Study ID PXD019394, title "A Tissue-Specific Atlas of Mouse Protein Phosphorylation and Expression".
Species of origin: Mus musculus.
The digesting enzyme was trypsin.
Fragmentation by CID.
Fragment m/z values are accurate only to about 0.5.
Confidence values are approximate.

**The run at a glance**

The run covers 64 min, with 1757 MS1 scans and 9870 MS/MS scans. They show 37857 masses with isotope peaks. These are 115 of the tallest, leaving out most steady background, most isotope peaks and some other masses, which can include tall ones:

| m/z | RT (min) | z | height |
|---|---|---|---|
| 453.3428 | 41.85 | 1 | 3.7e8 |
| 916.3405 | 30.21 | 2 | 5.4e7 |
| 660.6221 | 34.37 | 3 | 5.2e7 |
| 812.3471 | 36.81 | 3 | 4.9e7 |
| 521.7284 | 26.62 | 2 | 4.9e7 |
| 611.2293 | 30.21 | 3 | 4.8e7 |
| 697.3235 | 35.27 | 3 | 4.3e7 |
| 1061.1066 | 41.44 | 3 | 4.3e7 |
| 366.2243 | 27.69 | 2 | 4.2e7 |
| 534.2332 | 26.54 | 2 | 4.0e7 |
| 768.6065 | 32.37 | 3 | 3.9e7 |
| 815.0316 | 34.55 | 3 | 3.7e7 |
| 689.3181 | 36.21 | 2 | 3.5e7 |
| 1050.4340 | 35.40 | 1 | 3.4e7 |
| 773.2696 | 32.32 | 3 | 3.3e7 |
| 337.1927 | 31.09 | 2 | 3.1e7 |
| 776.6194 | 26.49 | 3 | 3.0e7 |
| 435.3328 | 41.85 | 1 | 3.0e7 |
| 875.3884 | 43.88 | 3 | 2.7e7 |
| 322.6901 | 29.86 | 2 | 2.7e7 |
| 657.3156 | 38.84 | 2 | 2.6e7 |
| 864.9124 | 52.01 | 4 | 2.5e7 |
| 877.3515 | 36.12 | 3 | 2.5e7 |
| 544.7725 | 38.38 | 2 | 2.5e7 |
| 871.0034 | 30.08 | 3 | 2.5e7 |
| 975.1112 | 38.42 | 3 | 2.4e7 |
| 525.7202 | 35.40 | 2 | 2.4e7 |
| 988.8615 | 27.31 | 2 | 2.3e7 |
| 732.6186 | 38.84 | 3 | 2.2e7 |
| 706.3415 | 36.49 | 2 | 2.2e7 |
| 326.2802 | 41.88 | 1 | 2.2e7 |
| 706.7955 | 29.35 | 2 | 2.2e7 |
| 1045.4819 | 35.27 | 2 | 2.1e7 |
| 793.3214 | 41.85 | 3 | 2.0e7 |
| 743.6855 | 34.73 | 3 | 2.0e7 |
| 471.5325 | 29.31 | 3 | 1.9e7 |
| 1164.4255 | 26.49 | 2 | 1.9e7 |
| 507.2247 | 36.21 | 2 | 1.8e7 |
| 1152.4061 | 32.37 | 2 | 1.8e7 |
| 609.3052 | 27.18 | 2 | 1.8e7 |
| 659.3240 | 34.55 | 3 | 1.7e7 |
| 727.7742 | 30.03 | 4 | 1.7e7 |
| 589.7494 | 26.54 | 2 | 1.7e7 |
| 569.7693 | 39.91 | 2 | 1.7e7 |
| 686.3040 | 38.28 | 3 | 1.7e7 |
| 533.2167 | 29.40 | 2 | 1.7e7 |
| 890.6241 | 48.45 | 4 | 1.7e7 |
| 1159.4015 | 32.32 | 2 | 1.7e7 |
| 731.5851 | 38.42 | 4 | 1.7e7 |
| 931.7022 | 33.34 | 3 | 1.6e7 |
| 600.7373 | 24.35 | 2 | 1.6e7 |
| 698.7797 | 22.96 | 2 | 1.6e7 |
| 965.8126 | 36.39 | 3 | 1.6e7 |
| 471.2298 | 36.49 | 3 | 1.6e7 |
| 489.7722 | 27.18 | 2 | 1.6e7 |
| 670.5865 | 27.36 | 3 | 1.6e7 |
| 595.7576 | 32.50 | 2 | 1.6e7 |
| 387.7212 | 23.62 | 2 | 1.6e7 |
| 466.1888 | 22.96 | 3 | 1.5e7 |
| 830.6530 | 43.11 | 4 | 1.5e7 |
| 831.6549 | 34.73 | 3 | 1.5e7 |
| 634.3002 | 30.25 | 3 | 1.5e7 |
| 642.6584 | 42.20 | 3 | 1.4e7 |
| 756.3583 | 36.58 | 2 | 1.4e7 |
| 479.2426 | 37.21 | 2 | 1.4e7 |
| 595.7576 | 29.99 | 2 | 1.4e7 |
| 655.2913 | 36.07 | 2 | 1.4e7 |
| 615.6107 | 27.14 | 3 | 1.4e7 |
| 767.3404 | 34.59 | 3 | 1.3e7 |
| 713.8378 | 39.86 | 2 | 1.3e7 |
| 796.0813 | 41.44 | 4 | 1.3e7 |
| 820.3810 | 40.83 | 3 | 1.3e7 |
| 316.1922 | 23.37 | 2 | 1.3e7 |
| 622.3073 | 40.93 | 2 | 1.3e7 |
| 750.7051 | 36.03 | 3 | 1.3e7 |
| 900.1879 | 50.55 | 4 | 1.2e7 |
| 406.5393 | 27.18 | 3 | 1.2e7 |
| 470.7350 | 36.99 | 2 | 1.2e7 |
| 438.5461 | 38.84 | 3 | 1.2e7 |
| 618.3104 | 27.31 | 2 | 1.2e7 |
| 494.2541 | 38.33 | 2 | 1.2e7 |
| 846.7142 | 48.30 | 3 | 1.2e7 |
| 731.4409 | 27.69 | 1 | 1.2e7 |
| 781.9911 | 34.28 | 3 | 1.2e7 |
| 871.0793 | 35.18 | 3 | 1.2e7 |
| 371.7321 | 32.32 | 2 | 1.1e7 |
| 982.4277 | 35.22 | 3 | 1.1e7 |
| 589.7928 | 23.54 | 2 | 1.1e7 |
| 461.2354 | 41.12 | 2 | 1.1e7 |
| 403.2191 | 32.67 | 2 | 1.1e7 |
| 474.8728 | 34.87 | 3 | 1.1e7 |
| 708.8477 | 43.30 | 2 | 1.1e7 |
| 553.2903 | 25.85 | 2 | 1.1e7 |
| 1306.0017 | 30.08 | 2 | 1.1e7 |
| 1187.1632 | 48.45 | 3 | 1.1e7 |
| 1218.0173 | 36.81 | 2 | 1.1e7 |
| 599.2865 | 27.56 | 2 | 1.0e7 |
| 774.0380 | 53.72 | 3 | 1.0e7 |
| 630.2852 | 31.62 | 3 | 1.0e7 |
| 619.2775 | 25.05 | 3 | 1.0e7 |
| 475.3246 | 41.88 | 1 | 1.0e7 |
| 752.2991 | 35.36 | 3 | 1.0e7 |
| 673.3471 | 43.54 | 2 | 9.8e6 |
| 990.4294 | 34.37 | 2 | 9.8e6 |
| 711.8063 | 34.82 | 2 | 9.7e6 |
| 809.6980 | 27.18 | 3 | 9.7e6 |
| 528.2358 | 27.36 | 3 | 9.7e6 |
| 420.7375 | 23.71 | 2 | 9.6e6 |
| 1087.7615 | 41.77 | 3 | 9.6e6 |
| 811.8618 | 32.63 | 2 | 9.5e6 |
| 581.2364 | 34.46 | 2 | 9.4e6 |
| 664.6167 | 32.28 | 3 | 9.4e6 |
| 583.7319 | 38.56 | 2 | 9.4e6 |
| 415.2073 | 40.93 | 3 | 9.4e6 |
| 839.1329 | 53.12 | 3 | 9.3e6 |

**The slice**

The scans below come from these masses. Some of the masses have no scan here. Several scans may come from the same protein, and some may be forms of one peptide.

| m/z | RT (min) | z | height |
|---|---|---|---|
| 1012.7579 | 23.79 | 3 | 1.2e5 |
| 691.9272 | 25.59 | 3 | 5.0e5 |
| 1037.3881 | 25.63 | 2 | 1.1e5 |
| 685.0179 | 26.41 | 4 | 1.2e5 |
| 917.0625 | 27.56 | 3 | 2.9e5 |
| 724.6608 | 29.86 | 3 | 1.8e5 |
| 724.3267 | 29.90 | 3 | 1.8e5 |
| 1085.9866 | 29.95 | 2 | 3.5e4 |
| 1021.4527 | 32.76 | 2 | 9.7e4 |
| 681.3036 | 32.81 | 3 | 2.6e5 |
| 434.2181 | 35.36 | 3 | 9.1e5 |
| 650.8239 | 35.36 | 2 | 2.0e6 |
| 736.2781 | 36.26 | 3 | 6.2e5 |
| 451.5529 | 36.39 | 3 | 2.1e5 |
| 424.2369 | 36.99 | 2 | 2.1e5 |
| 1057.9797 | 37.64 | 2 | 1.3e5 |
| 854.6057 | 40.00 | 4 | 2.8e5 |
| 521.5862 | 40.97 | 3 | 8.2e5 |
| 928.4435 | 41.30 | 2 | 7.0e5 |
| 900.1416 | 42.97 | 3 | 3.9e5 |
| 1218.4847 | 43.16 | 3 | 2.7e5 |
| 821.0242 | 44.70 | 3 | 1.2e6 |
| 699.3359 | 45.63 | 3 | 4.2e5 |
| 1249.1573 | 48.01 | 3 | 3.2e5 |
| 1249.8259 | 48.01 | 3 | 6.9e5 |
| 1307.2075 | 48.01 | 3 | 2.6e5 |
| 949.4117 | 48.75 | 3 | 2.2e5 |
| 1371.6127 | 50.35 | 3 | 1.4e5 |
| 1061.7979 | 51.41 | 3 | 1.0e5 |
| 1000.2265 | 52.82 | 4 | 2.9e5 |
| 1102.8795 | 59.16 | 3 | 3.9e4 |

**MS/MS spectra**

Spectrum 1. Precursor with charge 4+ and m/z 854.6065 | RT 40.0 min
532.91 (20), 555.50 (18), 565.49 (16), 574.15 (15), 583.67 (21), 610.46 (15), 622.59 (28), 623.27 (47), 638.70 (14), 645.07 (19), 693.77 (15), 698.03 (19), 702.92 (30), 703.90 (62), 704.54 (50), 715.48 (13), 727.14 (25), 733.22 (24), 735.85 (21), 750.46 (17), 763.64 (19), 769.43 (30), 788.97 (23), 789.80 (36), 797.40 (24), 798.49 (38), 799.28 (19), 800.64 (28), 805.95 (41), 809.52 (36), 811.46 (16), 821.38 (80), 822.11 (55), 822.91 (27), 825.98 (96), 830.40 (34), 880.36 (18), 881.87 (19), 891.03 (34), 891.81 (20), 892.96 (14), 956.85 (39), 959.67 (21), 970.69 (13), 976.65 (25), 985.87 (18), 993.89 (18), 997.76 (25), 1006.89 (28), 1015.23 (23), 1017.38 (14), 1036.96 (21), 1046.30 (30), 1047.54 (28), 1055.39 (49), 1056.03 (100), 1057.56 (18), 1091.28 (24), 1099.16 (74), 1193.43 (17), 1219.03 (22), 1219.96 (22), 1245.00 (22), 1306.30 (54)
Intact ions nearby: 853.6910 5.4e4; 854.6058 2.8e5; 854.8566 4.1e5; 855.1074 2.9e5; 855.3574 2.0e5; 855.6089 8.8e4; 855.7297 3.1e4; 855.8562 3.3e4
Labelled peaks:
- y6, 797.40
- y10(2+), 623.27
- y15(2+), 891.03
- y16(2+) +M, 956.85
- y18(2+) +PT, 1055.39
- y19(2+) +S, 1099.16
- b9, 1091.28
- b10(2+) +Q, 610.46
- b19-H3PO4(2+), 1036.96
- b6 or y19(3+), 733.22
- y21(3+) or b14-H2O(2+), 809.52
- y17(2+) or b17(2+), 1006.89
- p-H3PO4(4+), 830.40
Shortlist:
  MDNEDKQETQSPTMS(ph)PLASPPSS(ph)PPHYQR	45%
  MDNEDKQETQSPTMSPLAS(ph)PPSS(ph)PPHYQR	20%
  MDNEDKQETQSPTMS(ph)PLASPPS(ph)SPPHYQR	10%
  MDNEDKQETQSPTMSPLAS(ph)PPS(ph)SPPHYQR	5%
Localization is not certain.

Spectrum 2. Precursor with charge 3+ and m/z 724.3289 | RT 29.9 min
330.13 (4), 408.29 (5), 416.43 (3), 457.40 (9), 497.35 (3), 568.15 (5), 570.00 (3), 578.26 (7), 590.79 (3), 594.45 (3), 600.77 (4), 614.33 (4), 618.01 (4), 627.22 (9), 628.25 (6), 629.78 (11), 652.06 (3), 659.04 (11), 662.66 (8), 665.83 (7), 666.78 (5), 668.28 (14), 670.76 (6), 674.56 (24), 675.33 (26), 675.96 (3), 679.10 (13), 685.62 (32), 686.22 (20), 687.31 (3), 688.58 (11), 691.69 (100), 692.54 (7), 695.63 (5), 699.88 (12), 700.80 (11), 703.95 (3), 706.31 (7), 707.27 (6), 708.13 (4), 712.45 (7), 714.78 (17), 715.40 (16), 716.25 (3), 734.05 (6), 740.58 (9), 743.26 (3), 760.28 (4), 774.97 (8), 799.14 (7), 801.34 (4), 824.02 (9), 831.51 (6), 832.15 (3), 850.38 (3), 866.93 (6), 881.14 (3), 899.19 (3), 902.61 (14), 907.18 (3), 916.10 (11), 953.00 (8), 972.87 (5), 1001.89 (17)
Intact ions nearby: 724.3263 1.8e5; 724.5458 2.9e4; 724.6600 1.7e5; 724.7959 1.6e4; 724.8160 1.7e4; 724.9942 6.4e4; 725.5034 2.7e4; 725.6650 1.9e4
Labelled peaks:
- y7(2+), 457.40
- y10(2+) +PQD, 627.22
- y12(2+) +PE, 740.58
- y13(2+) +S(ph), 824.02
- y15(2+) +AL, 916.10
- b12(2+), 629.78
- y13-H3PO4(2+), 774.97
- y14-H3PO4(2+), 831.51
- y15-H3PO4(2+), 866.93
- y16-H3PO4(2+), 902.61
- y17-H3PO4(2+), 953.00
- b7-H3PO4, 594.45
- b16-H3PO4(2+), 850.38
- y18-H3PO4(3+) or y17(3+), 668.28
- y17(2+) or y18-H3PO4(2+), 1001.89
- p-H3PO4(3+), 691.69
Shortlist:
  APTAALS(ph)PEPQDS(ph)KEDVKK	99%

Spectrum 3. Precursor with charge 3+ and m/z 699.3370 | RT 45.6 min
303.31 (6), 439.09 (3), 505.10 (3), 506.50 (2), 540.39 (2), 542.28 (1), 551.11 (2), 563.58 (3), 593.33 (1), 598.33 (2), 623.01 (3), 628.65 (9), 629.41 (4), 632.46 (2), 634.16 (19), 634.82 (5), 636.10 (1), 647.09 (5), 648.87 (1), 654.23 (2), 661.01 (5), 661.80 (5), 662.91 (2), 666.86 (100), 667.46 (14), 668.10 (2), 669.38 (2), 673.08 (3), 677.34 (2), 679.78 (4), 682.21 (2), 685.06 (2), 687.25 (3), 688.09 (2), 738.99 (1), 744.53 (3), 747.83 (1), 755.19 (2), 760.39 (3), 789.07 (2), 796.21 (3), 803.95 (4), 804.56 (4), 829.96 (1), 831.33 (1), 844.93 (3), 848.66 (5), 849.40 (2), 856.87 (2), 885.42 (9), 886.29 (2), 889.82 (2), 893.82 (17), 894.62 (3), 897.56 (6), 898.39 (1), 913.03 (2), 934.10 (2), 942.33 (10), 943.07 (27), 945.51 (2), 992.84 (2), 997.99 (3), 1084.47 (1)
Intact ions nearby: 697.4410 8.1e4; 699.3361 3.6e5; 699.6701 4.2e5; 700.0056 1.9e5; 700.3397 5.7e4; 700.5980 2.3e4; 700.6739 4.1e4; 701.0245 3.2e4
Labelled peaks:
- y2 +KR, 303.31
- y4 +SD, 505.10
- y12(2+), 760.39
- y13(2+) +S, 803.95
- y14(2+) +Y, 885.42
- y15(2+) +N, 942.33
- y15(3+), 628.65
- b15(2+), 897.56
- y15-H3PO4(2+), 893.82
- b10-H3PO4(2+), 551.11
- b11-H3PO4(2+), 634.16
- b15-H3PO4(2+), 848.66
- p-H3PO4(3+), 666.86
Shortlist:
  IVNYSRAS(ph)INS(ph)LLSDKR	80%
  IVNYS(ph)RASINS(ph)LLSDKR	10%
  IVNYSRAS(ph)INSLLS(ph)DKR	5%
Localization is not certain.

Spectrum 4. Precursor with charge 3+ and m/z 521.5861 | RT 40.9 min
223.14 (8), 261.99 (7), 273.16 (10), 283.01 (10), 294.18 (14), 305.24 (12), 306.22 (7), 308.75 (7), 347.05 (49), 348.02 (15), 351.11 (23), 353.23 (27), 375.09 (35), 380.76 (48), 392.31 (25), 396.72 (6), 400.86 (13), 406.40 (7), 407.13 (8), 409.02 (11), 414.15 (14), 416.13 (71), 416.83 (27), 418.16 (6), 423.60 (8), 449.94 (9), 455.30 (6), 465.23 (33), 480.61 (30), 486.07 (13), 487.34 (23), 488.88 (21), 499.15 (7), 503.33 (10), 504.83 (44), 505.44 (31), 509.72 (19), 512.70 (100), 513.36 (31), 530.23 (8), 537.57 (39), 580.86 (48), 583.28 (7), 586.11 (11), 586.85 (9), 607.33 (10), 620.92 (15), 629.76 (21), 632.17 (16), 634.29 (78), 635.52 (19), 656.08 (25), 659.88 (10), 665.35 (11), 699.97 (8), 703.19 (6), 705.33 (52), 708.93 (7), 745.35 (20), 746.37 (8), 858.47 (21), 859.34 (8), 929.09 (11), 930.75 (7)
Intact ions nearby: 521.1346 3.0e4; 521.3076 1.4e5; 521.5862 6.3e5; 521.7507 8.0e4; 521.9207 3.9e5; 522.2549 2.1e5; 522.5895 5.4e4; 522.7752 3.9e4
Labelled peaks:
- y3 +ASK, 305.24
- y4 +S, 392.31
- y5 +I, 505.44
- y6 +E, 634.29
- y7 +A, 705.33
- y7(2+), 353.23
- b7, 745.35
- b8 +L, 858.47
- b9(2+) +A, 465.23
- b13(2+), 665.35
- y5-H2O, 487.34
- b8-H3PO4(2+), 380.76
- b11-H3PO4(2+), 537.57
- b12-H3PO4(2+), 580.86
- b12-H2O(2+), 620.92
- b14-H3PO4(2+), 659.88
- b14-H2O(2+), 699.97
- b12(2+) or y12-H2O(2+), 629.76
- b7 iso1, 746.37
- b8 iso1, 859.34
Shortlist:
  KTGS(ph)YGALAEISASK	65%
  KT(ph)GSYGALAEISASK	30%
Localization is not certain.

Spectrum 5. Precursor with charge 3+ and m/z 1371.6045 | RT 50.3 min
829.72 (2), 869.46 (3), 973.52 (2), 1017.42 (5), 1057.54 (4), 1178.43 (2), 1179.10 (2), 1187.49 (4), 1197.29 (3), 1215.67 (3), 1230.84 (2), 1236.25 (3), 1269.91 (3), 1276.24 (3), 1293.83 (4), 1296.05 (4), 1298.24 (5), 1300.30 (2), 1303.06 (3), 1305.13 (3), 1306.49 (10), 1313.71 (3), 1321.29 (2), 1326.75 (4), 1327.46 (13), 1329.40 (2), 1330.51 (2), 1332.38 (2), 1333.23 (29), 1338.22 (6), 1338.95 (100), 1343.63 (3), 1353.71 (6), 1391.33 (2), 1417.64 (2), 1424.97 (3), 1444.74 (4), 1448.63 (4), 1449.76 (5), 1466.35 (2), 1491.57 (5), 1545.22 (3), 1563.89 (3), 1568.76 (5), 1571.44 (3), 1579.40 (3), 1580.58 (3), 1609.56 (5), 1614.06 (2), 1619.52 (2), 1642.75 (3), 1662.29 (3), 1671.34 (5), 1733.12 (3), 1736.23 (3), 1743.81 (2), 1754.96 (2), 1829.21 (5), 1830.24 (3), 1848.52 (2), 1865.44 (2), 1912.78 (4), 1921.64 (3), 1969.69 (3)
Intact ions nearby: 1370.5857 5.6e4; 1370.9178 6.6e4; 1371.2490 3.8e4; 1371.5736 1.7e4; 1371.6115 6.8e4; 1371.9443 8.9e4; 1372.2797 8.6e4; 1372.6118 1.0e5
Labelled peaks:
- y10, 1215.67
- y23(2+), 1293.83
- y28(2+), 1568.76
- b26(2+), 1449.76
- b28(2+) +ID, 1563.89
- b30(2+) +QS, 1671.34
- b34(2+), 1912.78
- b22-H3PO4(2+), 1187.49
- b24-NH3(2+), 1327.46
- p-H3PO4(3+), 1338.95
Shortlist:
  FQDDRVTN(deam)GVHQEPNTGS(ph)SPGS(ph)PTLDIDQSIEQLNR	50%
  FQDDRVTNGVHQEPNTGSS(ph)PGS(ph)PTLDIDQSIEQLNR at M+1	10%
  FQDDRVTNGVHQEPN(deam)TGS(ph)SPGS(ph)PTLDIDQSIEQLNR	5%

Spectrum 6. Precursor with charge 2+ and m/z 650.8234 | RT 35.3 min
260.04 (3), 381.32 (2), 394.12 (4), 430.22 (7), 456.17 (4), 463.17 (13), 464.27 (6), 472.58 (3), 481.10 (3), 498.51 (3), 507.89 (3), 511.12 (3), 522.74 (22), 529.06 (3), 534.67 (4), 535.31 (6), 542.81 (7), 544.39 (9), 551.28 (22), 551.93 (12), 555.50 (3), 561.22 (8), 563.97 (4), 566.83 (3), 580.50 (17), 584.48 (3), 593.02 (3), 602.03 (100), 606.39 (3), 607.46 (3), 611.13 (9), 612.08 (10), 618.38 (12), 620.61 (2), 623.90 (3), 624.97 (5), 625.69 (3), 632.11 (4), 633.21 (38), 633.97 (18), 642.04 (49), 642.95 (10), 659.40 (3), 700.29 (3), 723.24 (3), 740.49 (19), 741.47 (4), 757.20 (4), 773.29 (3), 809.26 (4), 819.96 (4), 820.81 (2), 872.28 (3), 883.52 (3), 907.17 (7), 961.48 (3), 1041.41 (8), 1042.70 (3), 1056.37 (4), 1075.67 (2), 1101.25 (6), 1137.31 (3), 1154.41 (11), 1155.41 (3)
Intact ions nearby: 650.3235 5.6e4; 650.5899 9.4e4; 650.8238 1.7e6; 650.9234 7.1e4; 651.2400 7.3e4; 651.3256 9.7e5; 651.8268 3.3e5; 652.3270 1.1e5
Labelled peaks:
- y2 +LK, 260.04
- y4 +GL, 430.22
- y5 +N, 544.39
- y7 +PV, 740.49
- y9(2+) +HS(ph), 522.74
- y10(2+) +G, 551.28
- b4, 394.12
- b5 +S(ph), 561.22
- b7 +PV, 757.20
- b10 +NGL, 1041.41
- b11 +L, 1154.41
- y8-H3PO4, 809.26
- b5-H3PO4, 463.17
- b7-H3PO4, 659.40
- b8-H3PO4, 773.29
- b11-H3PO4, 1056.37
- p-H3PO4(2+), 602.03
- p-H2O(2+), 642.04
- y7 iso1, 741.47
- b11 iso1, 1155.41
Shortlist:
  AQGHS(ph)PVNGLLK	99%

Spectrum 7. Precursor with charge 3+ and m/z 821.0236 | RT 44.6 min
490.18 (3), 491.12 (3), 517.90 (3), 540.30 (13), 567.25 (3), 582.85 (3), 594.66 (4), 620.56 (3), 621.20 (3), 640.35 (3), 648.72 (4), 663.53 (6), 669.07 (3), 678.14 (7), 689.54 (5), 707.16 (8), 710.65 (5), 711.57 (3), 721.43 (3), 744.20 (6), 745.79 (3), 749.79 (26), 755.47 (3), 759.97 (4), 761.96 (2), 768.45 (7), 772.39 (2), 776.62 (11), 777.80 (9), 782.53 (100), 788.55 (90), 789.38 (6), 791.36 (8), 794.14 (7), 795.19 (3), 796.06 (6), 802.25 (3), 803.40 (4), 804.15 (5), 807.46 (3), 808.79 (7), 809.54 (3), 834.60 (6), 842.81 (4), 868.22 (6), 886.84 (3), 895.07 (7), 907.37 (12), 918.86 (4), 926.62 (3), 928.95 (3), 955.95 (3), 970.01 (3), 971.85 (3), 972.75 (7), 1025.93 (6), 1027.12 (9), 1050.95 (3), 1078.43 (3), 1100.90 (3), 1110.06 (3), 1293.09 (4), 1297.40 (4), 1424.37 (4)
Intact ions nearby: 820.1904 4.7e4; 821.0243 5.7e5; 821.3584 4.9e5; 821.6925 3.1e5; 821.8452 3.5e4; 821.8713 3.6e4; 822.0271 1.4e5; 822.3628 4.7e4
Labelled peaks:
- y4, 540.30
- y5 +S(ph), 707.16
- y6 +S, 794.14
- y7 +I, 907.37
- y19(2+), 1025.93
- b8, 868.22
- b12, 1297.40
- b20(2+), 1078.43
- p-H3PO4(3+), 788.55
- y6 iso1, 795.19
Shortlist:
  RSS(ph)AGSLESNVEGSIISS(ph)PHMR	40%
  RS(ph)SAGSLESNVEGSIISS(ph)PHMR	30%
  RSSAGS(ph)LESNVEGSIISS(ph)PHMR	20%
  RSSAGSLES(ph)NVEGSIISS(ph)PHMR	5%
Localization is not certain.

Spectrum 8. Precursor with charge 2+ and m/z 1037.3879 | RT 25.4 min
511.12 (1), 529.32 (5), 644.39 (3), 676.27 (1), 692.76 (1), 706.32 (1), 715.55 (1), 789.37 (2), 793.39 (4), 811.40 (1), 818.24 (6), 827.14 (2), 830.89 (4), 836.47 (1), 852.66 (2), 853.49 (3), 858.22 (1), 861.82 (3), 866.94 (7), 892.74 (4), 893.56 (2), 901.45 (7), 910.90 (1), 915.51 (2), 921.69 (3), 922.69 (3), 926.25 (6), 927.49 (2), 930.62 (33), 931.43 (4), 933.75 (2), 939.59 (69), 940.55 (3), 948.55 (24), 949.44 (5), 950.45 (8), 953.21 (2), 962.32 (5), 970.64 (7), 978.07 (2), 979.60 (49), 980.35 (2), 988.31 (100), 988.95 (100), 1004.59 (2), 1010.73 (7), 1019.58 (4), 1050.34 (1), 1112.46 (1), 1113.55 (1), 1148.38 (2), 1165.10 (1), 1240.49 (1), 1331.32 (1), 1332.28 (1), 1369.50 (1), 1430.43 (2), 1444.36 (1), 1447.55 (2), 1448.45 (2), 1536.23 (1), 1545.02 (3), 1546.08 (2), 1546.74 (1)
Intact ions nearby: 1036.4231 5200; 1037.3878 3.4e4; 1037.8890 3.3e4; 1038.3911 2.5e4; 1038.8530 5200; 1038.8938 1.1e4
Labelled peaks:
- y4, 529.32
- y5 +D, 644.39
- y7 +S(ph)D, 926.25
- y13(2+), 793.39
- y14(2+) +F, 866.94
- b8, 962.32
- b10 +GE, 1148.38
- b12 +S(ph)D, 1430.43
- b13-H3PO4, 1447.55
- y15(2+) or b16(2+), 950.45
- p-H3PO4(2+), 988.31
- b13-H3PO4 iso1, 1448.45
Shortlist:
  SSS(ph)FSEEKGES(ph)DDEKPR	55%
  S(ph)SSFSEEKGES(ph)DDEKPR	25%
  SS(ph)SFSEEKGES(ph)DDEKPR	15%
Localization is not certain.

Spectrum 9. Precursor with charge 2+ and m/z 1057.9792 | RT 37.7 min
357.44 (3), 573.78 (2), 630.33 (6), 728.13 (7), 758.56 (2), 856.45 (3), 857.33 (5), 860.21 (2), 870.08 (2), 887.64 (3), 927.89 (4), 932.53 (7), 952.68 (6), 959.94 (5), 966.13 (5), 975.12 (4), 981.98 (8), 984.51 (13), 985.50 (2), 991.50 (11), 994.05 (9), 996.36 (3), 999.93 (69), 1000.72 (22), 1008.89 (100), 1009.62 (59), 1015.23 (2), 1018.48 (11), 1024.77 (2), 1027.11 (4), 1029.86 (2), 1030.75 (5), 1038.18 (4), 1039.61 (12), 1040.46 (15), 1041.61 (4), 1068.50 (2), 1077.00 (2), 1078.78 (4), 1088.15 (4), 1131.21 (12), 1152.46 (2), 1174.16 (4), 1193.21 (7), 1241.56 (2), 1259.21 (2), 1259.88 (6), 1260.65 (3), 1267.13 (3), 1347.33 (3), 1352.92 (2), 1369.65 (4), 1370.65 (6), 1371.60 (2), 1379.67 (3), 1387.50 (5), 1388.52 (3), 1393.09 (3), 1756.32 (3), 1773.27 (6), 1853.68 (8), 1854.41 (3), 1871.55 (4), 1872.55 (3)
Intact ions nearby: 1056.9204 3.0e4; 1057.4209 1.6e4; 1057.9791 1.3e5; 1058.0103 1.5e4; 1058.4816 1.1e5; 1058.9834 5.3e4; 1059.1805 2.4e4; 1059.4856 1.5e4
Labelled peaks:
- y3 +LPK, 357.44
- b6, 728.13
- b7 +Q, 856.45
- b8 +Q, 984.51
- y11-H2O, 1241.56
- y12-H2O, 1369.65
- y12-NH3, 1370.65
- b6-H3PO4, 630.33
- b7-H3PO4, 758.56
- b16-H2O, 1853.68
- b16-H3PO4(2+), 887.64
- p-H3PO4(2+), 1008.89
- b8 iso1, 985.50
- y12-NH3 iso1, 1371.60
Shortlist:
  RTSS(ph)TDQQPNQSNFSLPK	35%
  RTS(ph)STDQQPNQSNFSLPK	30%
  RT(ph)SSTDQQPNQSNFSLPK	15%
  RTSST(ph)DQQPNQSNFSLPK	5%
Localization is not certain.

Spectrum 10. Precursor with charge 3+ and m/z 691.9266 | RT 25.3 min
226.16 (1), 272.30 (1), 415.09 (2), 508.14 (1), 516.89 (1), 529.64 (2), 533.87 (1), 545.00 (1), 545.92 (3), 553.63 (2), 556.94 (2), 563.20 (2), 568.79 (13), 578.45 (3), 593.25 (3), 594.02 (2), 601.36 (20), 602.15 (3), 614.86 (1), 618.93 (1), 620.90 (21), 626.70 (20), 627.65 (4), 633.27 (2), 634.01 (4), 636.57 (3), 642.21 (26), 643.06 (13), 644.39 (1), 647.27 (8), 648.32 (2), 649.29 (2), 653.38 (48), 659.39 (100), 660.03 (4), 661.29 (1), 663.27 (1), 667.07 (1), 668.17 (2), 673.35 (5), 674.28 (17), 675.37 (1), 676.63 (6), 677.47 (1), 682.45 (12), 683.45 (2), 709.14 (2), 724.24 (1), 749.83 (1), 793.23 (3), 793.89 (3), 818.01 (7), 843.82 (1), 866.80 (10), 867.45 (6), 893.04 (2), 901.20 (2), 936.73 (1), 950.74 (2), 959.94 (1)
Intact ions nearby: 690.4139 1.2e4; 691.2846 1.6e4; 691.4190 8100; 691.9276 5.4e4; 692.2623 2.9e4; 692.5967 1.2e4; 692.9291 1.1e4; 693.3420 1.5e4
Labelled peaks:
- y9(2+), 556.94
- y10(2+) +K, 620.90
- y13(2+) +SEE, 793.23
- y14(2+) +F, 866.80
- y14(3+), 578.45
- y11-H3PO4(2+), 636.57
- y14-H3PO4(2+), 818.01
- b16-H3PO4(3+) or y15-H3PO4(3+), 601.36
- p-H3PO4(3+), 659.39
Shortlist:
  SSS(ph)FSEEKGES(ph)DDEKPR	40%
  S(ph)SSFSEEKGES(ph)DDEKPR	40%
  SS(ph)SFSEEKGES(ph)DDEKPR	15%
Localization is not certain.

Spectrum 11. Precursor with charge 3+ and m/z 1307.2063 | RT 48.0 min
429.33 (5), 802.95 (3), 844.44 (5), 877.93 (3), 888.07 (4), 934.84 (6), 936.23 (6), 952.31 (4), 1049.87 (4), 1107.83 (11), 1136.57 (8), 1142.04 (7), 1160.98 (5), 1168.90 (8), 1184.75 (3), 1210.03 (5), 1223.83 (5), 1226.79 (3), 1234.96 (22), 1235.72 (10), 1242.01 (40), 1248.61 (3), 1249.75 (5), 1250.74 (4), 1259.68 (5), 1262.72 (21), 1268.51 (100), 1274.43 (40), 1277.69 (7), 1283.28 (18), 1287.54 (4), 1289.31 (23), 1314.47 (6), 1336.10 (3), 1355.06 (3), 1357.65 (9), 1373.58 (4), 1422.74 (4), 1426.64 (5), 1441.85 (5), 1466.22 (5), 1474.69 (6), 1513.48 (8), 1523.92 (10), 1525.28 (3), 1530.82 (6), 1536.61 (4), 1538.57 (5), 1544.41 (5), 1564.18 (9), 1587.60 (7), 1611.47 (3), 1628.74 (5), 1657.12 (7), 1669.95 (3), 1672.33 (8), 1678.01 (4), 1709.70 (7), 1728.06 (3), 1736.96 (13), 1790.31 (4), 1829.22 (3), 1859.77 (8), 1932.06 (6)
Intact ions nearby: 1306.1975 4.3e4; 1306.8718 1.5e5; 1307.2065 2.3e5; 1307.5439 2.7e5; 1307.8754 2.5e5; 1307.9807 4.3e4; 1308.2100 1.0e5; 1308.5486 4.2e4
Labelled peaks:
- y4, 429.33
- y11, 1248.61
- y18(2+), 1049.87
- y23(2+), 1357.65
- y31(3+), 1168.90
- b24(2+), 1336.10
- y13-NH3, 1513.48
- y27-H3PO4(2+), 1523.92
- y31-H3PO4(3+), 1136.57
- b31-H2O(2+), 1736.96
- y21-NH3(2+) or y21-H2O(2+), 1234.96
- p-H3PO4(3+), 1274.43
Shortlist:
  ELGDSSGEGPEFVEEEEEVALRS(ph)DSEGSDYT(ph)PGKK at M+1	20%
  ELGDSSGEGPEFVEEEEEVALRS(ph)DS(ph)EGSDYTPGKK at M+1	10%
  ELGDSSGEGPEFVEEEEEVALRS(ph)DSEGS(ph)DYTPGKK at M+1	10%
  ELGDSSGEGPEFVEEEEEVALRSDS(ph)EGSDYT(ph)PGKK at M+1	5%
Localization is not certain.

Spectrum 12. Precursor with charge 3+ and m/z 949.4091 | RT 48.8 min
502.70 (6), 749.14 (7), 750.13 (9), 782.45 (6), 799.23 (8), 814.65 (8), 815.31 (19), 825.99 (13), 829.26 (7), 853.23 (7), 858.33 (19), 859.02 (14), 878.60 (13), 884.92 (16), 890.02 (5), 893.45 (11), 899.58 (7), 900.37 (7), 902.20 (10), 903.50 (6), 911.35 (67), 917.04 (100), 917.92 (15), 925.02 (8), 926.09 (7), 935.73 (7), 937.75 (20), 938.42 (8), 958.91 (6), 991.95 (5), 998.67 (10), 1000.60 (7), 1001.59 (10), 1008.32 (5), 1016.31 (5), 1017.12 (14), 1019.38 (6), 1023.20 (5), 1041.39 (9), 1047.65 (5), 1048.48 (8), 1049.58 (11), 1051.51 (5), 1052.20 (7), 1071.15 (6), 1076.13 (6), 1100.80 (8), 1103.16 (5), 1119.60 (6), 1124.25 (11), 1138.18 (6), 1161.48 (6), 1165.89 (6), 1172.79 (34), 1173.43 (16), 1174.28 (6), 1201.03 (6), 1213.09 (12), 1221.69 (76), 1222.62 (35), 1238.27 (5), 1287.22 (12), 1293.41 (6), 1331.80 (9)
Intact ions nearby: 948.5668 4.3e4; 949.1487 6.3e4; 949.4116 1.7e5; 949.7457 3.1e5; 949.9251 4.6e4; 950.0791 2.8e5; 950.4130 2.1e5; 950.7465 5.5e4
Labelled peaks:
- y7, 829.26
- y18(2+), 1052.20
- y20(2+) +EL, 1173.43
- y21(2+) +P, 1221.69
- y22(2+) +M, 1287.22
- b7, 815.31
- y20-H3PO4(2+), 1124.25
- y22-H3PO4(2+), 1238.27
- b15(2+) or y15(2+), 902.20
- p-H3PO4(3+), 917.04
Shortlist:
  WSMPELAEVEENKKMSQPGS(ph)PS(ph)PK	35%
  WSMPELAEVEENKKMS(ph)QPGSPS(ph)PK	25%
  WSMPELAEVEENKKMS(ph)QPGS(ph)PSPK	25%
Localization is not certain.

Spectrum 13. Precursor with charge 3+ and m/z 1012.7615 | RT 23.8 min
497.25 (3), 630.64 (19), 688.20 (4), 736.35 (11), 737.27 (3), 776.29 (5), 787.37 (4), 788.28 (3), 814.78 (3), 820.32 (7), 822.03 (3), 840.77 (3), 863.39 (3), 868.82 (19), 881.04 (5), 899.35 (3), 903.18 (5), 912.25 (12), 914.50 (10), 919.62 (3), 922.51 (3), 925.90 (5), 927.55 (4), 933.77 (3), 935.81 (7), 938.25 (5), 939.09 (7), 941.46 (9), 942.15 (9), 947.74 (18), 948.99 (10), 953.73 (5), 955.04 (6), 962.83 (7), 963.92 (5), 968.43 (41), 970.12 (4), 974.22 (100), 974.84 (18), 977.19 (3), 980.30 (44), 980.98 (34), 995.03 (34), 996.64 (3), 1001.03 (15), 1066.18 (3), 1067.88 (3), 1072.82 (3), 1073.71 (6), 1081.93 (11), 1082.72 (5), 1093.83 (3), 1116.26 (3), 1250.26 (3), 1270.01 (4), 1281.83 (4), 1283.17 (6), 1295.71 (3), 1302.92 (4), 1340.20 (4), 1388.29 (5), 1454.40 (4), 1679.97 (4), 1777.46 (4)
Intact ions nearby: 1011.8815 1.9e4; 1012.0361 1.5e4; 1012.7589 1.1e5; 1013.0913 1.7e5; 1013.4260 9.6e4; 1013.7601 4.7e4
Labelled peaks:
- y8, 787.37
- y13(2+), 630.64
- y15(2+) +PD, 736.35
- y17(2+) +PS(ph), 868.82
- y27(2+), 1388.29
- b17, 1777.46
- b19(2+) +SA, 968.43
- y18-H3PO4(2+), 903.18
- y19-H3PO4(2+), 980.98
- y28-H2O(3+), 948.99
- b9-H2O, 776.29
- b19-H3PO4(2+), 919.62
- b20-H2O(2+), 995.03
- p-H3PO4(3+), 980.30
Shortlist:
  SSSPSSSSSPSRS(ph)PS(ph)PDSAASRPQSSPGSK	10%
  SSS(ph)PSSSSSPSRSPS(ph)PDSAASRPQSSPGSK	10%
  SSS(ph)PSSSSSPSRS(ph)PSPDSAASRPQSSPGSK	10%
  SSSPSSSSS(ph)PSRSPS(ph)PDSAASRPQSSPGSK	10%
Localization is not certain.

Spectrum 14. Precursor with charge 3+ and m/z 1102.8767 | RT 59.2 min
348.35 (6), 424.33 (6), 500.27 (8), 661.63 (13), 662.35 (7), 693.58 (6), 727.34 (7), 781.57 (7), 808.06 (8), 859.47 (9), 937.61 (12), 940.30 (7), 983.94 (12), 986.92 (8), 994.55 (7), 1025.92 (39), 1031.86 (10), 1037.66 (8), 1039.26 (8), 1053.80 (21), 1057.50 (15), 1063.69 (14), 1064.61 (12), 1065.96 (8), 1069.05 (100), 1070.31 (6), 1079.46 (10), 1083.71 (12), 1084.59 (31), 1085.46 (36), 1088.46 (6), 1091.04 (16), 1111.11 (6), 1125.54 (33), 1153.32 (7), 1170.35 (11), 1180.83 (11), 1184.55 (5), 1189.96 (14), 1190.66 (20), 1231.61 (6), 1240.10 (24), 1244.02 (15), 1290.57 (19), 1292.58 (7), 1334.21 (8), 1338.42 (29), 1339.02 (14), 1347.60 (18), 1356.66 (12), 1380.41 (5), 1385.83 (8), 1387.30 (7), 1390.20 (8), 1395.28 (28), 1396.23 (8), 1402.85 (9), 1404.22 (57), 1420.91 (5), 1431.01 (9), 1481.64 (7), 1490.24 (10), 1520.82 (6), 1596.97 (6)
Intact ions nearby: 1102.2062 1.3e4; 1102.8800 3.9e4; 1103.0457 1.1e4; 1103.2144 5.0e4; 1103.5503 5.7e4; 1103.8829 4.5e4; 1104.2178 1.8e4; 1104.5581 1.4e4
Labelled peaks:
- y18(2+), 1069.05
- y19(2+) +I, 1125.54
- y20(2+) +Q, 1189.96
- y21(2+) +T, 1240.10
- y22(2+) +T, 1290.57
- y23(2+) +N, 1347.60
- y24(2+) +L, 1404.22
- y26(2+) +TA, 1490.24
- y27(3+) +N, 1031.86
- y28(2+) +V, 1596.97
- b5, 500.27
- b7 +LN, 727.34
- b10 +TTQ, 1057.50
- y27-H2O(3+), 1025.92
Shortlist:
  NVNTALNTTQIPSSIEDIFNDDRC(cam)INITK	90%

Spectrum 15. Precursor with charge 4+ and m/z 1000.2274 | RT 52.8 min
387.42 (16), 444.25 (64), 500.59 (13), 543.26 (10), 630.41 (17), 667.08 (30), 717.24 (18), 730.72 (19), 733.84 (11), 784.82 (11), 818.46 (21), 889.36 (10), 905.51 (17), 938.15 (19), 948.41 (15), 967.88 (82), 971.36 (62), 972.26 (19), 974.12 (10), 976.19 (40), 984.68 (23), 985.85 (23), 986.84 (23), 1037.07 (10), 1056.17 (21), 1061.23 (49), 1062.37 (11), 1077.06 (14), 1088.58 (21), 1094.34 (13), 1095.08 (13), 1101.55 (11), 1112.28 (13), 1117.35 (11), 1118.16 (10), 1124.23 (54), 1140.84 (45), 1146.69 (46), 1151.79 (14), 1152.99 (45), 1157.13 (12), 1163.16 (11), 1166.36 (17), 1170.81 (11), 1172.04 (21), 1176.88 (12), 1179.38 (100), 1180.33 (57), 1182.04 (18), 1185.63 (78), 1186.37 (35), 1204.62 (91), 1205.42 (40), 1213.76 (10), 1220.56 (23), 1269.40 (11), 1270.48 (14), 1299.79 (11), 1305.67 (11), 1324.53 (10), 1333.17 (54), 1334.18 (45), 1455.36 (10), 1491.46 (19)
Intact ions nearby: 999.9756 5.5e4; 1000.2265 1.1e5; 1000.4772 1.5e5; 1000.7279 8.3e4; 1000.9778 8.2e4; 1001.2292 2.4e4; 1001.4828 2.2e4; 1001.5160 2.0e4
Labelled peaks:
- y3 +PDR, 387.42
- y4 +G, 444.25
- y5 +V, 543.26
- y6 +S, 630.41
- y7 +S, 717.24
- y8 +T, 818.46
- y9 +A, 889.36
- y11 +AQ, 1088.58
- b17(2+), 971.36
- b21(2+), 1204.62
- b22(2+) +E, 1269.40
- b23(2+) +Q, 1333.17
- b25(2+) +PF, 1455.36
- b27(3+) +AQ, 1037.07
- b29(3+) +AT, 1094.34
- b32(3+) +SSV, 1185.63
- y13(2+) or b18(3+), 667.08
Shortlist:
  ILDILGETC(cam)KSEPVKEEGS(ph)ELEQPFAQATSSVGPDR at M+1	45%
  ILDILGETC(cam)KS(ph)EPVKEEGSELEQPFAQATSSVGPDR at M+1	30%
  ILDILGET(ph)C(cam)KSEPVKEEGSELEQPFAQATSSVGPDR at M+1	15%
Localization is not certain.

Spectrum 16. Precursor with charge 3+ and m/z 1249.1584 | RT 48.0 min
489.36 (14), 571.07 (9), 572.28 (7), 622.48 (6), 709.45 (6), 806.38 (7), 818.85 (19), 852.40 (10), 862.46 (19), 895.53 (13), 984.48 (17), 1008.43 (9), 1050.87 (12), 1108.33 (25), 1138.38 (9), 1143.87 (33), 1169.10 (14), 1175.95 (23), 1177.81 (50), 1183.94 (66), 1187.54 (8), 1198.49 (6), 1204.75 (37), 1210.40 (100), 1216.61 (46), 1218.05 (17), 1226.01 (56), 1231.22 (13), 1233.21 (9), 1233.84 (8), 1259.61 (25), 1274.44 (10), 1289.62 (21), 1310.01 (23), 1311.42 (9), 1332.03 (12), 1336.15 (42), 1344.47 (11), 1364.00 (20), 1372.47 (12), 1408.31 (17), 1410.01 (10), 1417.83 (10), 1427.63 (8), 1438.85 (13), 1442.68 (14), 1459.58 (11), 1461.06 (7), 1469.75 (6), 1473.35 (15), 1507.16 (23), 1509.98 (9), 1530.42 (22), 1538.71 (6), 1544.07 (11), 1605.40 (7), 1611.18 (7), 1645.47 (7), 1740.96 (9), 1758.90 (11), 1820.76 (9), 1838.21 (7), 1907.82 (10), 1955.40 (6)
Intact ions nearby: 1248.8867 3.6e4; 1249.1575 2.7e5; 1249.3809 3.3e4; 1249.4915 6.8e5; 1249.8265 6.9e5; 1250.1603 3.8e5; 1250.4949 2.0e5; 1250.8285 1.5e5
Labelled peaks:
- y12, 1259.61
- y13 +I, 1372.47
- y14 +S, 1459.58
- y15 +A, 1530.42
- y16 +D, 1645.47
- y18 +FD, 1907.82
- b11, 1408.31
- b12 +V, 1507.16
- b13(2+) +E, 818.85
- b14(2+) +S, 862.46
- b15 +D, 1838.21
- b17(2+) +FD, 1050.87
- b18(2+) +D, 1108.33
- b19(2+) +A, 1143.87
- b20(2+) +S, 1187.54
- b23(2+) +INS, 1344.47
- y23-H2O(2+), 1218.05
- y24-H2O(2+), 1274.44
- y25-H2O(2+), 1332.03
- b20-H3PO4(2+), 1138.38
- b26-H2O(2+), 1509.98
- b28-H2O(2+), 1611.18
- p-H3PO4(3+), 1216.61
Shortlist:
  KRS(ph)SS(ph)EDDDLDVESDFDDASINSYSVSDGSTSR	20%
  KRS(ph)S(ph)SEDDDLDVESDFDDASINSYSVSDGSTSR	20%
  KRSS(ph)S(ph)EDDDLDVESDFDDASINSYSVSDGSTSR	20%
  KRS(ph)SSEDDDLDVES(ph)DFDDASINSYSVSDGSTSR	10%
Localization is not certain.

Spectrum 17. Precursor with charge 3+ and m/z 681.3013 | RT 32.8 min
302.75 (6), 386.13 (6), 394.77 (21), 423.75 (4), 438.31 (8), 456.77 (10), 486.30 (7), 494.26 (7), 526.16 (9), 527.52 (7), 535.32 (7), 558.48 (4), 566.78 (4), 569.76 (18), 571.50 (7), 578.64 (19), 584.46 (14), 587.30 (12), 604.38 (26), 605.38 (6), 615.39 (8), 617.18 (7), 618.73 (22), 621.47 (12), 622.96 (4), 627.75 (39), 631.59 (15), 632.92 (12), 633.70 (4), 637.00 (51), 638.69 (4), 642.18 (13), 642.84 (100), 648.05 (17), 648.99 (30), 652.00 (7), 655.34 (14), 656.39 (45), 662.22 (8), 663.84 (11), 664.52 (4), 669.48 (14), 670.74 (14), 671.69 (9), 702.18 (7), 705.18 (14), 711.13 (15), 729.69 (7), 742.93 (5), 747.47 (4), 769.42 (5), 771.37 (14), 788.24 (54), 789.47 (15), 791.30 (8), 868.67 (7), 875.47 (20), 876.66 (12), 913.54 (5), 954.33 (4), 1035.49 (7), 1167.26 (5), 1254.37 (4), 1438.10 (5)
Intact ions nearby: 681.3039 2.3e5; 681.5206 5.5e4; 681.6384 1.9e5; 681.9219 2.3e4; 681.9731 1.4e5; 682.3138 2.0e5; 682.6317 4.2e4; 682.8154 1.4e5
Labelled peaks:
- y5, 604.38
- y5(2+), 302.75
- y7 +PS, 788.24
- y7(2+), 394.77
- y8 +S, 875.47
- y8(2+), 438.31
- y16(2+), 913.54
- b4, 486.30
- b5 +E, 615.39
- b6 +S, 702.18
- b9(2+) +S(ph)PS, 527.52
- b10(2+) +N, 584.46
- b11 +S, 1254.37
- b11(2+), 627.75
- b7-H3PO4(2+), 386.13
- b9-H2O, 1035.49
- b10-H3PO4(2+), 535.32
- b11-H2O(2+), 618.73
- y12(2+) or b13-H3PO4(2+), 670.74
- b7-H3PO4 or y7-NH3, 771.37
- p-H3PO4(3+), 648.99
- y5 iso1, 605.38
- y8 iso1, 876.66
Shortlist:
  SEIRESS(ph)PSNSPSPQGFR	85%
  SEIRES(ph)SPSNSPSPQGFR	10%
Localization is not certain.

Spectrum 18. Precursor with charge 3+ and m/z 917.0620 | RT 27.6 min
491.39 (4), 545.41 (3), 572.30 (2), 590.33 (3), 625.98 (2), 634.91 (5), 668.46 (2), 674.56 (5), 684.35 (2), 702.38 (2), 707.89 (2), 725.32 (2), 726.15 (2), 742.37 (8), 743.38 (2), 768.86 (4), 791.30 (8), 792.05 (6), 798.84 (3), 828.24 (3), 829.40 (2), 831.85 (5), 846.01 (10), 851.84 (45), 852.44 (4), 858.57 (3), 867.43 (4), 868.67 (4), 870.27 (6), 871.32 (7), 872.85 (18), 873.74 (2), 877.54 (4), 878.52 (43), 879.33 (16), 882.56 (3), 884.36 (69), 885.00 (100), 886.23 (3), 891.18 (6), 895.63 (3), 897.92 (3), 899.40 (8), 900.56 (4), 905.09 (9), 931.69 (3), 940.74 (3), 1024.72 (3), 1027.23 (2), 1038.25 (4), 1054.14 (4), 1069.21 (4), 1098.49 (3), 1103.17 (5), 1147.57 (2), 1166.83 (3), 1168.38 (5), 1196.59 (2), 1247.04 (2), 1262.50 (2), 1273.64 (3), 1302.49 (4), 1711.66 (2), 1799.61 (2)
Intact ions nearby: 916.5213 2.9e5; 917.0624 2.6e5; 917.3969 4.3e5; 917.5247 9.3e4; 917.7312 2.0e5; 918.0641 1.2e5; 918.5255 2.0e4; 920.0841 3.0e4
Labelled peaks:
- y14(2+), 791.30
- y16(2+) +GD, 877.54
- b11, 1168.38
- b19(2+), 1038.25
- b23(2+), 1273.64
- y8-H2O, 852.44
- y16-H3PO4(2+), 828.24
- b7-NH3, 684.35
- b17-H3PO4(2+), 891.18
- p-H3PO4(3+), 884.36
Shortlist:
  GTVTGERQS(ph)GDGQES(ph)TEPVENKVGK	45%
  GTVTGERQS(ph)GDGQEST(ph)EPVENKVGK	25%
  GTVT(ph)GERQSGDGQES(ph)TEPVENKVGK	10%
  GTVT(ph)GERQSGDGQEST(ph)EPVENKVGK	5%
Localization is not certain.

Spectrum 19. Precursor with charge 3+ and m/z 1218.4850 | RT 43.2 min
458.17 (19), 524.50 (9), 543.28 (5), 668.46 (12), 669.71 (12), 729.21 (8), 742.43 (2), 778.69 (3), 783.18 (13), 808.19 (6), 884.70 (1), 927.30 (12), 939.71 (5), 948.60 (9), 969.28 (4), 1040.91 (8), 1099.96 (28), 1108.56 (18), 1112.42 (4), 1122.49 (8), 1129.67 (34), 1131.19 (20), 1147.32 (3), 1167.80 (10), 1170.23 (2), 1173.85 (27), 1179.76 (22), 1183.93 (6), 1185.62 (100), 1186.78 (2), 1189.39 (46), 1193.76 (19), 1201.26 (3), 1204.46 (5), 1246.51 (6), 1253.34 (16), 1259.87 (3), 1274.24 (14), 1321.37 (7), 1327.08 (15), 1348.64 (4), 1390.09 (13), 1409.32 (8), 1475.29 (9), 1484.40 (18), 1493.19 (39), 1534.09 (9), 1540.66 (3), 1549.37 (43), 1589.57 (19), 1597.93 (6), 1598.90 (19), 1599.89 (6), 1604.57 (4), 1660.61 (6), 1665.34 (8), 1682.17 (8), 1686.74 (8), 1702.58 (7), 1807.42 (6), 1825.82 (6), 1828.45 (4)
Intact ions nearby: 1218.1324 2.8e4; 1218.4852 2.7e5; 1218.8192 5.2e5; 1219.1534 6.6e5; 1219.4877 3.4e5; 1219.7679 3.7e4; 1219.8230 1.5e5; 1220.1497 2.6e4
Labelled peaks:
- y4, 458.17
- y6 +PL, 668.46
- y7 +D, 783.18
- y10 +SC(cam)T, 1131.19
- y11 +D, 1246.51
- y13 +QT, 1475.29
- y14 +E, 1604.57
- y19(2+), 1108.56
- b15, 1807.42
- b20(2+), 1204.46
- b27(2+), 1598.90
- y21-H3PO4(2+), 1173.85
- b10-H3PO4, 1112.42
- b18-H3PO4(2+), 1040.91
- b25-H2O(2+), 1484.40
- b27-H3PO4(2+), 1549.37
- b27-H2O(2+), 1589.57
- b28-H3PO4(2+), 1597.93
- b21-NH3(2+) or b21-H2O(2+), 1253.34
- b26-H3PO4(2+) or b25(2+), 1493.19
- p-H3PO4(3+), 1185.62
Shortlist:
  EAALEDRES(ph)EEVS(ph)DSELEQTDSC(cam)TDPLPEGR	30%
  EAALEDRESEEVS(ph)DS(ph)ELEQTDSC(cam)TDPLPEGR	30%
  EAALEDRES(ph)EEVSDS(ph)ELEQTDSC(cam)TDPLPEGR	30%
Localization is not certain.

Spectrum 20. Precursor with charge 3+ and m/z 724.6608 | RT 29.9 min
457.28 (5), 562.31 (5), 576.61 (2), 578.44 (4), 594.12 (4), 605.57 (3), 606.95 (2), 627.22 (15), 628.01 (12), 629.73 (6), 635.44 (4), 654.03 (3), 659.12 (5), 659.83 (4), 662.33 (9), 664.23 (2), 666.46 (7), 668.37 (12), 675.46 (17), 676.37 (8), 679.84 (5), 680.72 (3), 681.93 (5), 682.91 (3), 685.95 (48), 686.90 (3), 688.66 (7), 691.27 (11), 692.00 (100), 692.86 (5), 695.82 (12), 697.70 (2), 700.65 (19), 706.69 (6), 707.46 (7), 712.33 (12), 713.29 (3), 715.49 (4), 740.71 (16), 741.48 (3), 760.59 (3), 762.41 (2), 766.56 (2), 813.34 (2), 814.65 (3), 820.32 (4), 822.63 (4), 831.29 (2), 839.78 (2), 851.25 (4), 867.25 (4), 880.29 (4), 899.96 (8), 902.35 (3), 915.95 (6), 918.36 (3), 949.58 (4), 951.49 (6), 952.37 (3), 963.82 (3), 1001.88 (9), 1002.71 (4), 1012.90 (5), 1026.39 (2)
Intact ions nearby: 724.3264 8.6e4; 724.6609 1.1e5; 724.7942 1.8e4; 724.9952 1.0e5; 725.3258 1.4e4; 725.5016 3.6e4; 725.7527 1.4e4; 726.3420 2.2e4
Labelled peaks:
- y10(2+), 627.22
- y12(2+) +PE, 740.71
- y18(3+), 700.65
- b9, 918.36
- y17(3+) or y18-H3PO4(3+), 668.37
- b8-H3PO4 or y12-H3PO4(2+), 691.27
- y17(2+) or y18-H3PO4(2+), 1001.88
Shortlist:
  APTAALS(ph)PEPQDS(ph)KEDVKK at M+1	99%

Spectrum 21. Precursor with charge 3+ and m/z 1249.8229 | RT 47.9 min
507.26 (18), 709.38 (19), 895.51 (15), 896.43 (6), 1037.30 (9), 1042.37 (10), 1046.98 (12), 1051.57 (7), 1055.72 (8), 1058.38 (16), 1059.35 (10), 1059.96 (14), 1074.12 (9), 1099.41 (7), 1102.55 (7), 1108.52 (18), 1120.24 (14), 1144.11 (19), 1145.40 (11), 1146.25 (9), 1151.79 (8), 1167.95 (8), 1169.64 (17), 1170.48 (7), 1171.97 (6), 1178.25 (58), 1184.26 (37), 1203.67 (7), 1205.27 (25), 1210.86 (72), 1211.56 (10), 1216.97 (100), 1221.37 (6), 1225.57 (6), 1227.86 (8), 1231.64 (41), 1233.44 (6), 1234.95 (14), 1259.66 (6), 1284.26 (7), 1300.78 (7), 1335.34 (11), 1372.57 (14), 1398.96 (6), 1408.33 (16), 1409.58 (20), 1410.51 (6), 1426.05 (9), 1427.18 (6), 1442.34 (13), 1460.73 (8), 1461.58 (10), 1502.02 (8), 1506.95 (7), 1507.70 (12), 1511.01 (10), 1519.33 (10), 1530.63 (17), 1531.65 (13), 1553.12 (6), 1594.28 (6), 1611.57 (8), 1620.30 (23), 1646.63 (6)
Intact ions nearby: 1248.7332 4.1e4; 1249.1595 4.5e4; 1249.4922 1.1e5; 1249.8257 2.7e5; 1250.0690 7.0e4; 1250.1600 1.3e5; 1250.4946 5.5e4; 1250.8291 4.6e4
Labelled peaks:
- y5, 507.26
- y7 +SD, 709.38
- y9 +SV, 895.51
- y10 +Y, 1058.38
- y11 +S, 1145.40
- y12 +N, 1259.66
- y13 +I, 1372.57
- y15 +AS, 1530.63
- y20(2+), 1055.72
- y21(2+) +E, 1120.24
- y22(2+) +V, 1169.64
- b11, 1408.33
- b12 +V, 1507.70
- b18(2+), 1108.52
- b19(2+) +A, 1144.11
- b24(2+), 1426.05
- b26(2+) +SV, 1519.33
- b28(2+) +SD, 1620.30
- b12-H3PO4, 1409.58
- b20-H2O(2+), 1178.25
- b21-H2O(2+), 1234.95
- b25-H2O(2+), 1460.73
- a8, 1037.30
- p-H3PO4(3+), 1216.97
- y9 iso1, 896.43
- y10 iso1, 1059.35
- y11 iso1, 1146.25
- b12-H3PO4 iso1, 1410.51
- y15 iso1, 1531.65
Shortlist:
  KRS(ph)SS(ph)EDDDLDVESDFDDASINSYSVSDGSTSR at M+2	25%
  KRS(ph)S(ph)SEDDDLDVESDFDDASINSYSVSDGSTSR at M+2	25%
  KRSS(ph)S(ph)EDDDLDVESDFDDASINSYSVSDGSTSR at M+2	25%
Localization is not certain.

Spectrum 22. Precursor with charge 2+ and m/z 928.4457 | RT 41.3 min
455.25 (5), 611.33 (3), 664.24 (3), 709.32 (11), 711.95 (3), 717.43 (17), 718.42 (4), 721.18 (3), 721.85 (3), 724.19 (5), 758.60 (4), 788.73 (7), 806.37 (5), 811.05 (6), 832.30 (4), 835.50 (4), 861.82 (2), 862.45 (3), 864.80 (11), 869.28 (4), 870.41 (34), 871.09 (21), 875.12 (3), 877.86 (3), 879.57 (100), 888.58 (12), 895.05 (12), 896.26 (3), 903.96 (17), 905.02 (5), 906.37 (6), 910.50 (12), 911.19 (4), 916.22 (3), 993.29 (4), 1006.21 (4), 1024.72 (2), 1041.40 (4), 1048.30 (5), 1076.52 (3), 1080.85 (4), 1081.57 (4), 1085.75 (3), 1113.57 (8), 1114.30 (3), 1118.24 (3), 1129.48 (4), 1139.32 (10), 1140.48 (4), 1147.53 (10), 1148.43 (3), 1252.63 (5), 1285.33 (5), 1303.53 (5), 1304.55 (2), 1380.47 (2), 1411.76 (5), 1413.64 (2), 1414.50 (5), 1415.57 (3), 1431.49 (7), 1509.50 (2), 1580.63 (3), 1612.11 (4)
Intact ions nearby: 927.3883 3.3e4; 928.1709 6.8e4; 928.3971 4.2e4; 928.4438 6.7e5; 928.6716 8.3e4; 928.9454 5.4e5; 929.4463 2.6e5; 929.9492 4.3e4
Labelled peaks:
- y6, 717.43
- y7 +D, 832.30
- y10 +TLT, 1147.53
- y12 +GV, 1303.53
- b6, 709.32
- b10, 1139.32
- b11 +L, 1252.63
- b14 +QEA, 1580.63
- y10-H2O, 1129.48
- y13-H2O, 1413.64
- b4-H3PO4, 455.25
- b6-H3PO4, 611.33
- b8-NH3, 906.37
- b10-H3PO4, 1041.40
- b13-H3PO4, 1411.76
- p-H3PO4(2+), 879.57
- y6 iso1, 718.42
- b10 iso1, 1140.48
- y10 iso1, 1148.43
- y12 iso1, 1304.55
Shortlist:
  RS(ph)TQGVTLTDLQEAEK	70%
  RST(ph)QGVTLTDLQEAEK	30%
Localization is not certain.

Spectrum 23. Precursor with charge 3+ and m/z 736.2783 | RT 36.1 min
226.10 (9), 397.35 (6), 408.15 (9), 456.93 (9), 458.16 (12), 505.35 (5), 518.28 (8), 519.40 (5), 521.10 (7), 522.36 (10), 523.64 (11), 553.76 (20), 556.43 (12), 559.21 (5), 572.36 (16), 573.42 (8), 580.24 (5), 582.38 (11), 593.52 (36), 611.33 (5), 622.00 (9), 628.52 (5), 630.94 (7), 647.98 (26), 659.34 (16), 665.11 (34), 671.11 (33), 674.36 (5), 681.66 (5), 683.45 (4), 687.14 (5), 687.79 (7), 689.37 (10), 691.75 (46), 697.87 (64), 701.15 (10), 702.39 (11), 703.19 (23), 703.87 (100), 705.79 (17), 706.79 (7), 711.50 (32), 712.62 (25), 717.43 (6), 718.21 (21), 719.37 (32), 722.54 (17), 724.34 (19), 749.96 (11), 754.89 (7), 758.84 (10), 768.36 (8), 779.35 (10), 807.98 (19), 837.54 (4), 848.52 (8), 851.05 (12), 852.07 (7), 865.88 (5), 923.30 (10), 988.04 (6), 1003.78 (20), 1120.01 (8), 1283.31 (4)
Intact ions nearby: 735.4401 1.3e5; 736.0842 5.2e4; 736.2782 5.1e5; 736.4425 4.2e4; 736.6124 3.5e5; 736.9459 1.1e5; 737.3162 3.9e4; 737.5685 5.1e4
Labelled peaks: none
Shortlist: not identified

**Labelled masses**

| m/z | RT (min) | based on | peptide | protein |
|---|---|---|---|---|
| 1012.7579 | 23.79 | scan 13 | SSSPSSSSSPSRS(ph)PS(ph)PDSAASRPQSSPGSK (only a guess) | Acin1, if the peptide is right |
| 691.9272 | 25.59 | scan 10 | SSS(ph)FSEEKGES(ph)DDEKPR (site uncertain) | Acin1 |
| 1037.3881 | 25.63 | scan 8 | SSS(ph)FSEEKGES(ph)DDEKPR (site uncertain) | Acin1 |
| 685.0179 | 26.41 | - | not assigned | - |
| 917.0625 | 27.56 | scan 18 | GTVTGERQS(ph)GDGQES(ph)TEPVENKVGK (only a guess) | Casc3, if the peptide is right |
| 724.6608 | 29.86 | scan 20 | APTAALS(ph)PEPQDS(ph)KEDVKK at M+1 | Safb (or a close relative) |
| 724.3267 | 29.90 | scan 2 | APTAALS(ph)PEPQDS(ph)KEDVKK | Safb (or a close relative) |
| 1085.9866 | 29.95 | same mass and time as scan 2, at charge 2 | APTAALS(ph)PEPQDS(ph)KEDVKK | Safb (or a close relative) |
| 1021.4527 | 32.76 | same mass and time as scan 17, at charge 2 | SEIRESS(ph)PSNSPSPQGFR (site uncertain) | Rab11fip1 |
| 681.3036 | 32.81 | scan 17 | SEIRESS(ph)PSNSPSPQGFR (site uncertain) | Rab11fip1 |
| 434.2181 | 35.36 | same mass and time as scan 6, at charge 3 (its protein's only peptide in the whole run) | AQGHS(ph)PVNGLLK | Ccnl2 (rests on one peptide) |
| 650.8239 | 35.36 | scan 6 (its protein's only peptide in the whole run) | AQGHS(ph)PVNGLLK | Ccnl2 (rests on one peptide) |
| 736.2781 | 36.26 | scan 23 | not assigned | - |
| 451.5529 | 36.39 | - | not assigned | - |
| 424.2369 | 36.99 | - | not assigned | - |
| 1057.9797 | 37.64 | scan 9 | RTSS(ph)TDQQPNQSNFSLPK (site uncertain) | Rab11fip1 |
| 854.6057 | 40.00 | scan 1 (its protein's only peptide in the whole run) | MDNEDKQETQSPTMS(ph)PLASPPSS(ph)PPHYQR (site uncertain) | Reps2 (rests on one peptide) |
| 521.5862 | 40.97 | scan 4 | KTGS(ph)YGALAEISASK (site uncertain) | Ppp1r12a |
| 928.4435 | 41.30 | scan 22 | RS(ph)TQGVTLTDLQEAEK (site uncertain) | Ppp1r12a (or a close relative) |
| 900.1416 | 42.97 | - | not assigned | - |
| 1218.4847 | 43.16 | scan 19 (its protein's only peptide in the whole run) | EAALEDRES(ph)EEVS(ph)DSELEQTDSC(cam)TDPLPEGR (site uncertain) | Parn (rests on one peptide) |
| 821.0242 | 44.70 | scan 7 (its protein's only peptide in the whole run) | RSS(ph)AGSLESNVEGSIISS(ph)PHMR (site uncertain) | Iqsec1 (rests on one peptide) |
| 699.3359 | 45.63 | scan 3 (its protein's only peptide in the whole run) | IVNYSRAS(ph)INS(ph)LLSDKR (site uncertain) | Atp7a (rests on one peptide) |
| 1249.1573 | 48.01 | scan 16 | KRS(ph)SS(ph)EDDDLDVESDFDDASINSYSVSDGSTSR (only a guess) | Chd4, if the peptide is right |
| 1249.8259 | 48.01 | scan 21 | KRS(ph)SS(ph)EDDDLDVESDFDDASINSYSVSDGSTSR at M+2 (only a guess) | Chd4, if the peptide is right |
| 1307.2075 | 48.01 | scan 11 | ELGDSSGEGPEFVEEEEEVALRS(ph)DSEGSDYT(ph)PGKK at M+1 (only a guess) | Chd4, if the peptide is right |
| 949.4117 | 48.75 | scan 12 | WSMPELAEVEENKKMSQPGS(ph)PS(ph)PK (site uncertain) | Chd4 |
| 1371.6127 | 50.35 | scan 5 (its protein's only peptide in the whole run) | FQDDRVTN(deam)GVHQEPNTGS(ph)SPGS(ph)PTLDIDQSIEQLNR (uncertain) | Tns3, if the peptide is right (rests on one peptide) |
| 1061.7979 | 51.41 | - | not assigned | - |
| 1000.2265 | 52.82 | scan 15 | ILDILGETC(cam)KSEPVKEEGS(ph)ELEQPFAQATSSVGPDR at M+1 (site uncertain) | Safb (or a close relative) |
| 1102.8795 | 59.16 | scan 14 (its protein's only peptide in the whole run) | NVNTALNTTQIPSSIEDIFNDDRC(cam)INITK | Nae1 (rests on one peptide) |

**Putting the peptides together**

- Scans 2, 15 and 20: 2 peptides of Scaffold attachment factor B1 (Safb, D3YXK2). These scans cover residues 217-252 and 360-378 of its 937 residues. Each could also come from a close relative.
- Scans 4 and 22: 2 peptides of Protein phosphatase 1 regulatory subunit 12A (Ppp1r12a, Q9DBR7). These scans cover residues 442-456 and 692-707 of its 1029 residues. 1 of the peptides could also come from a close relative.
- Scans 9 and 17: 2 peptides of Rab11 family-interacting protein 1 (Rab11fip1, Q9D620). These scans cover residues 279-296 and 334-351 of its 645 residues.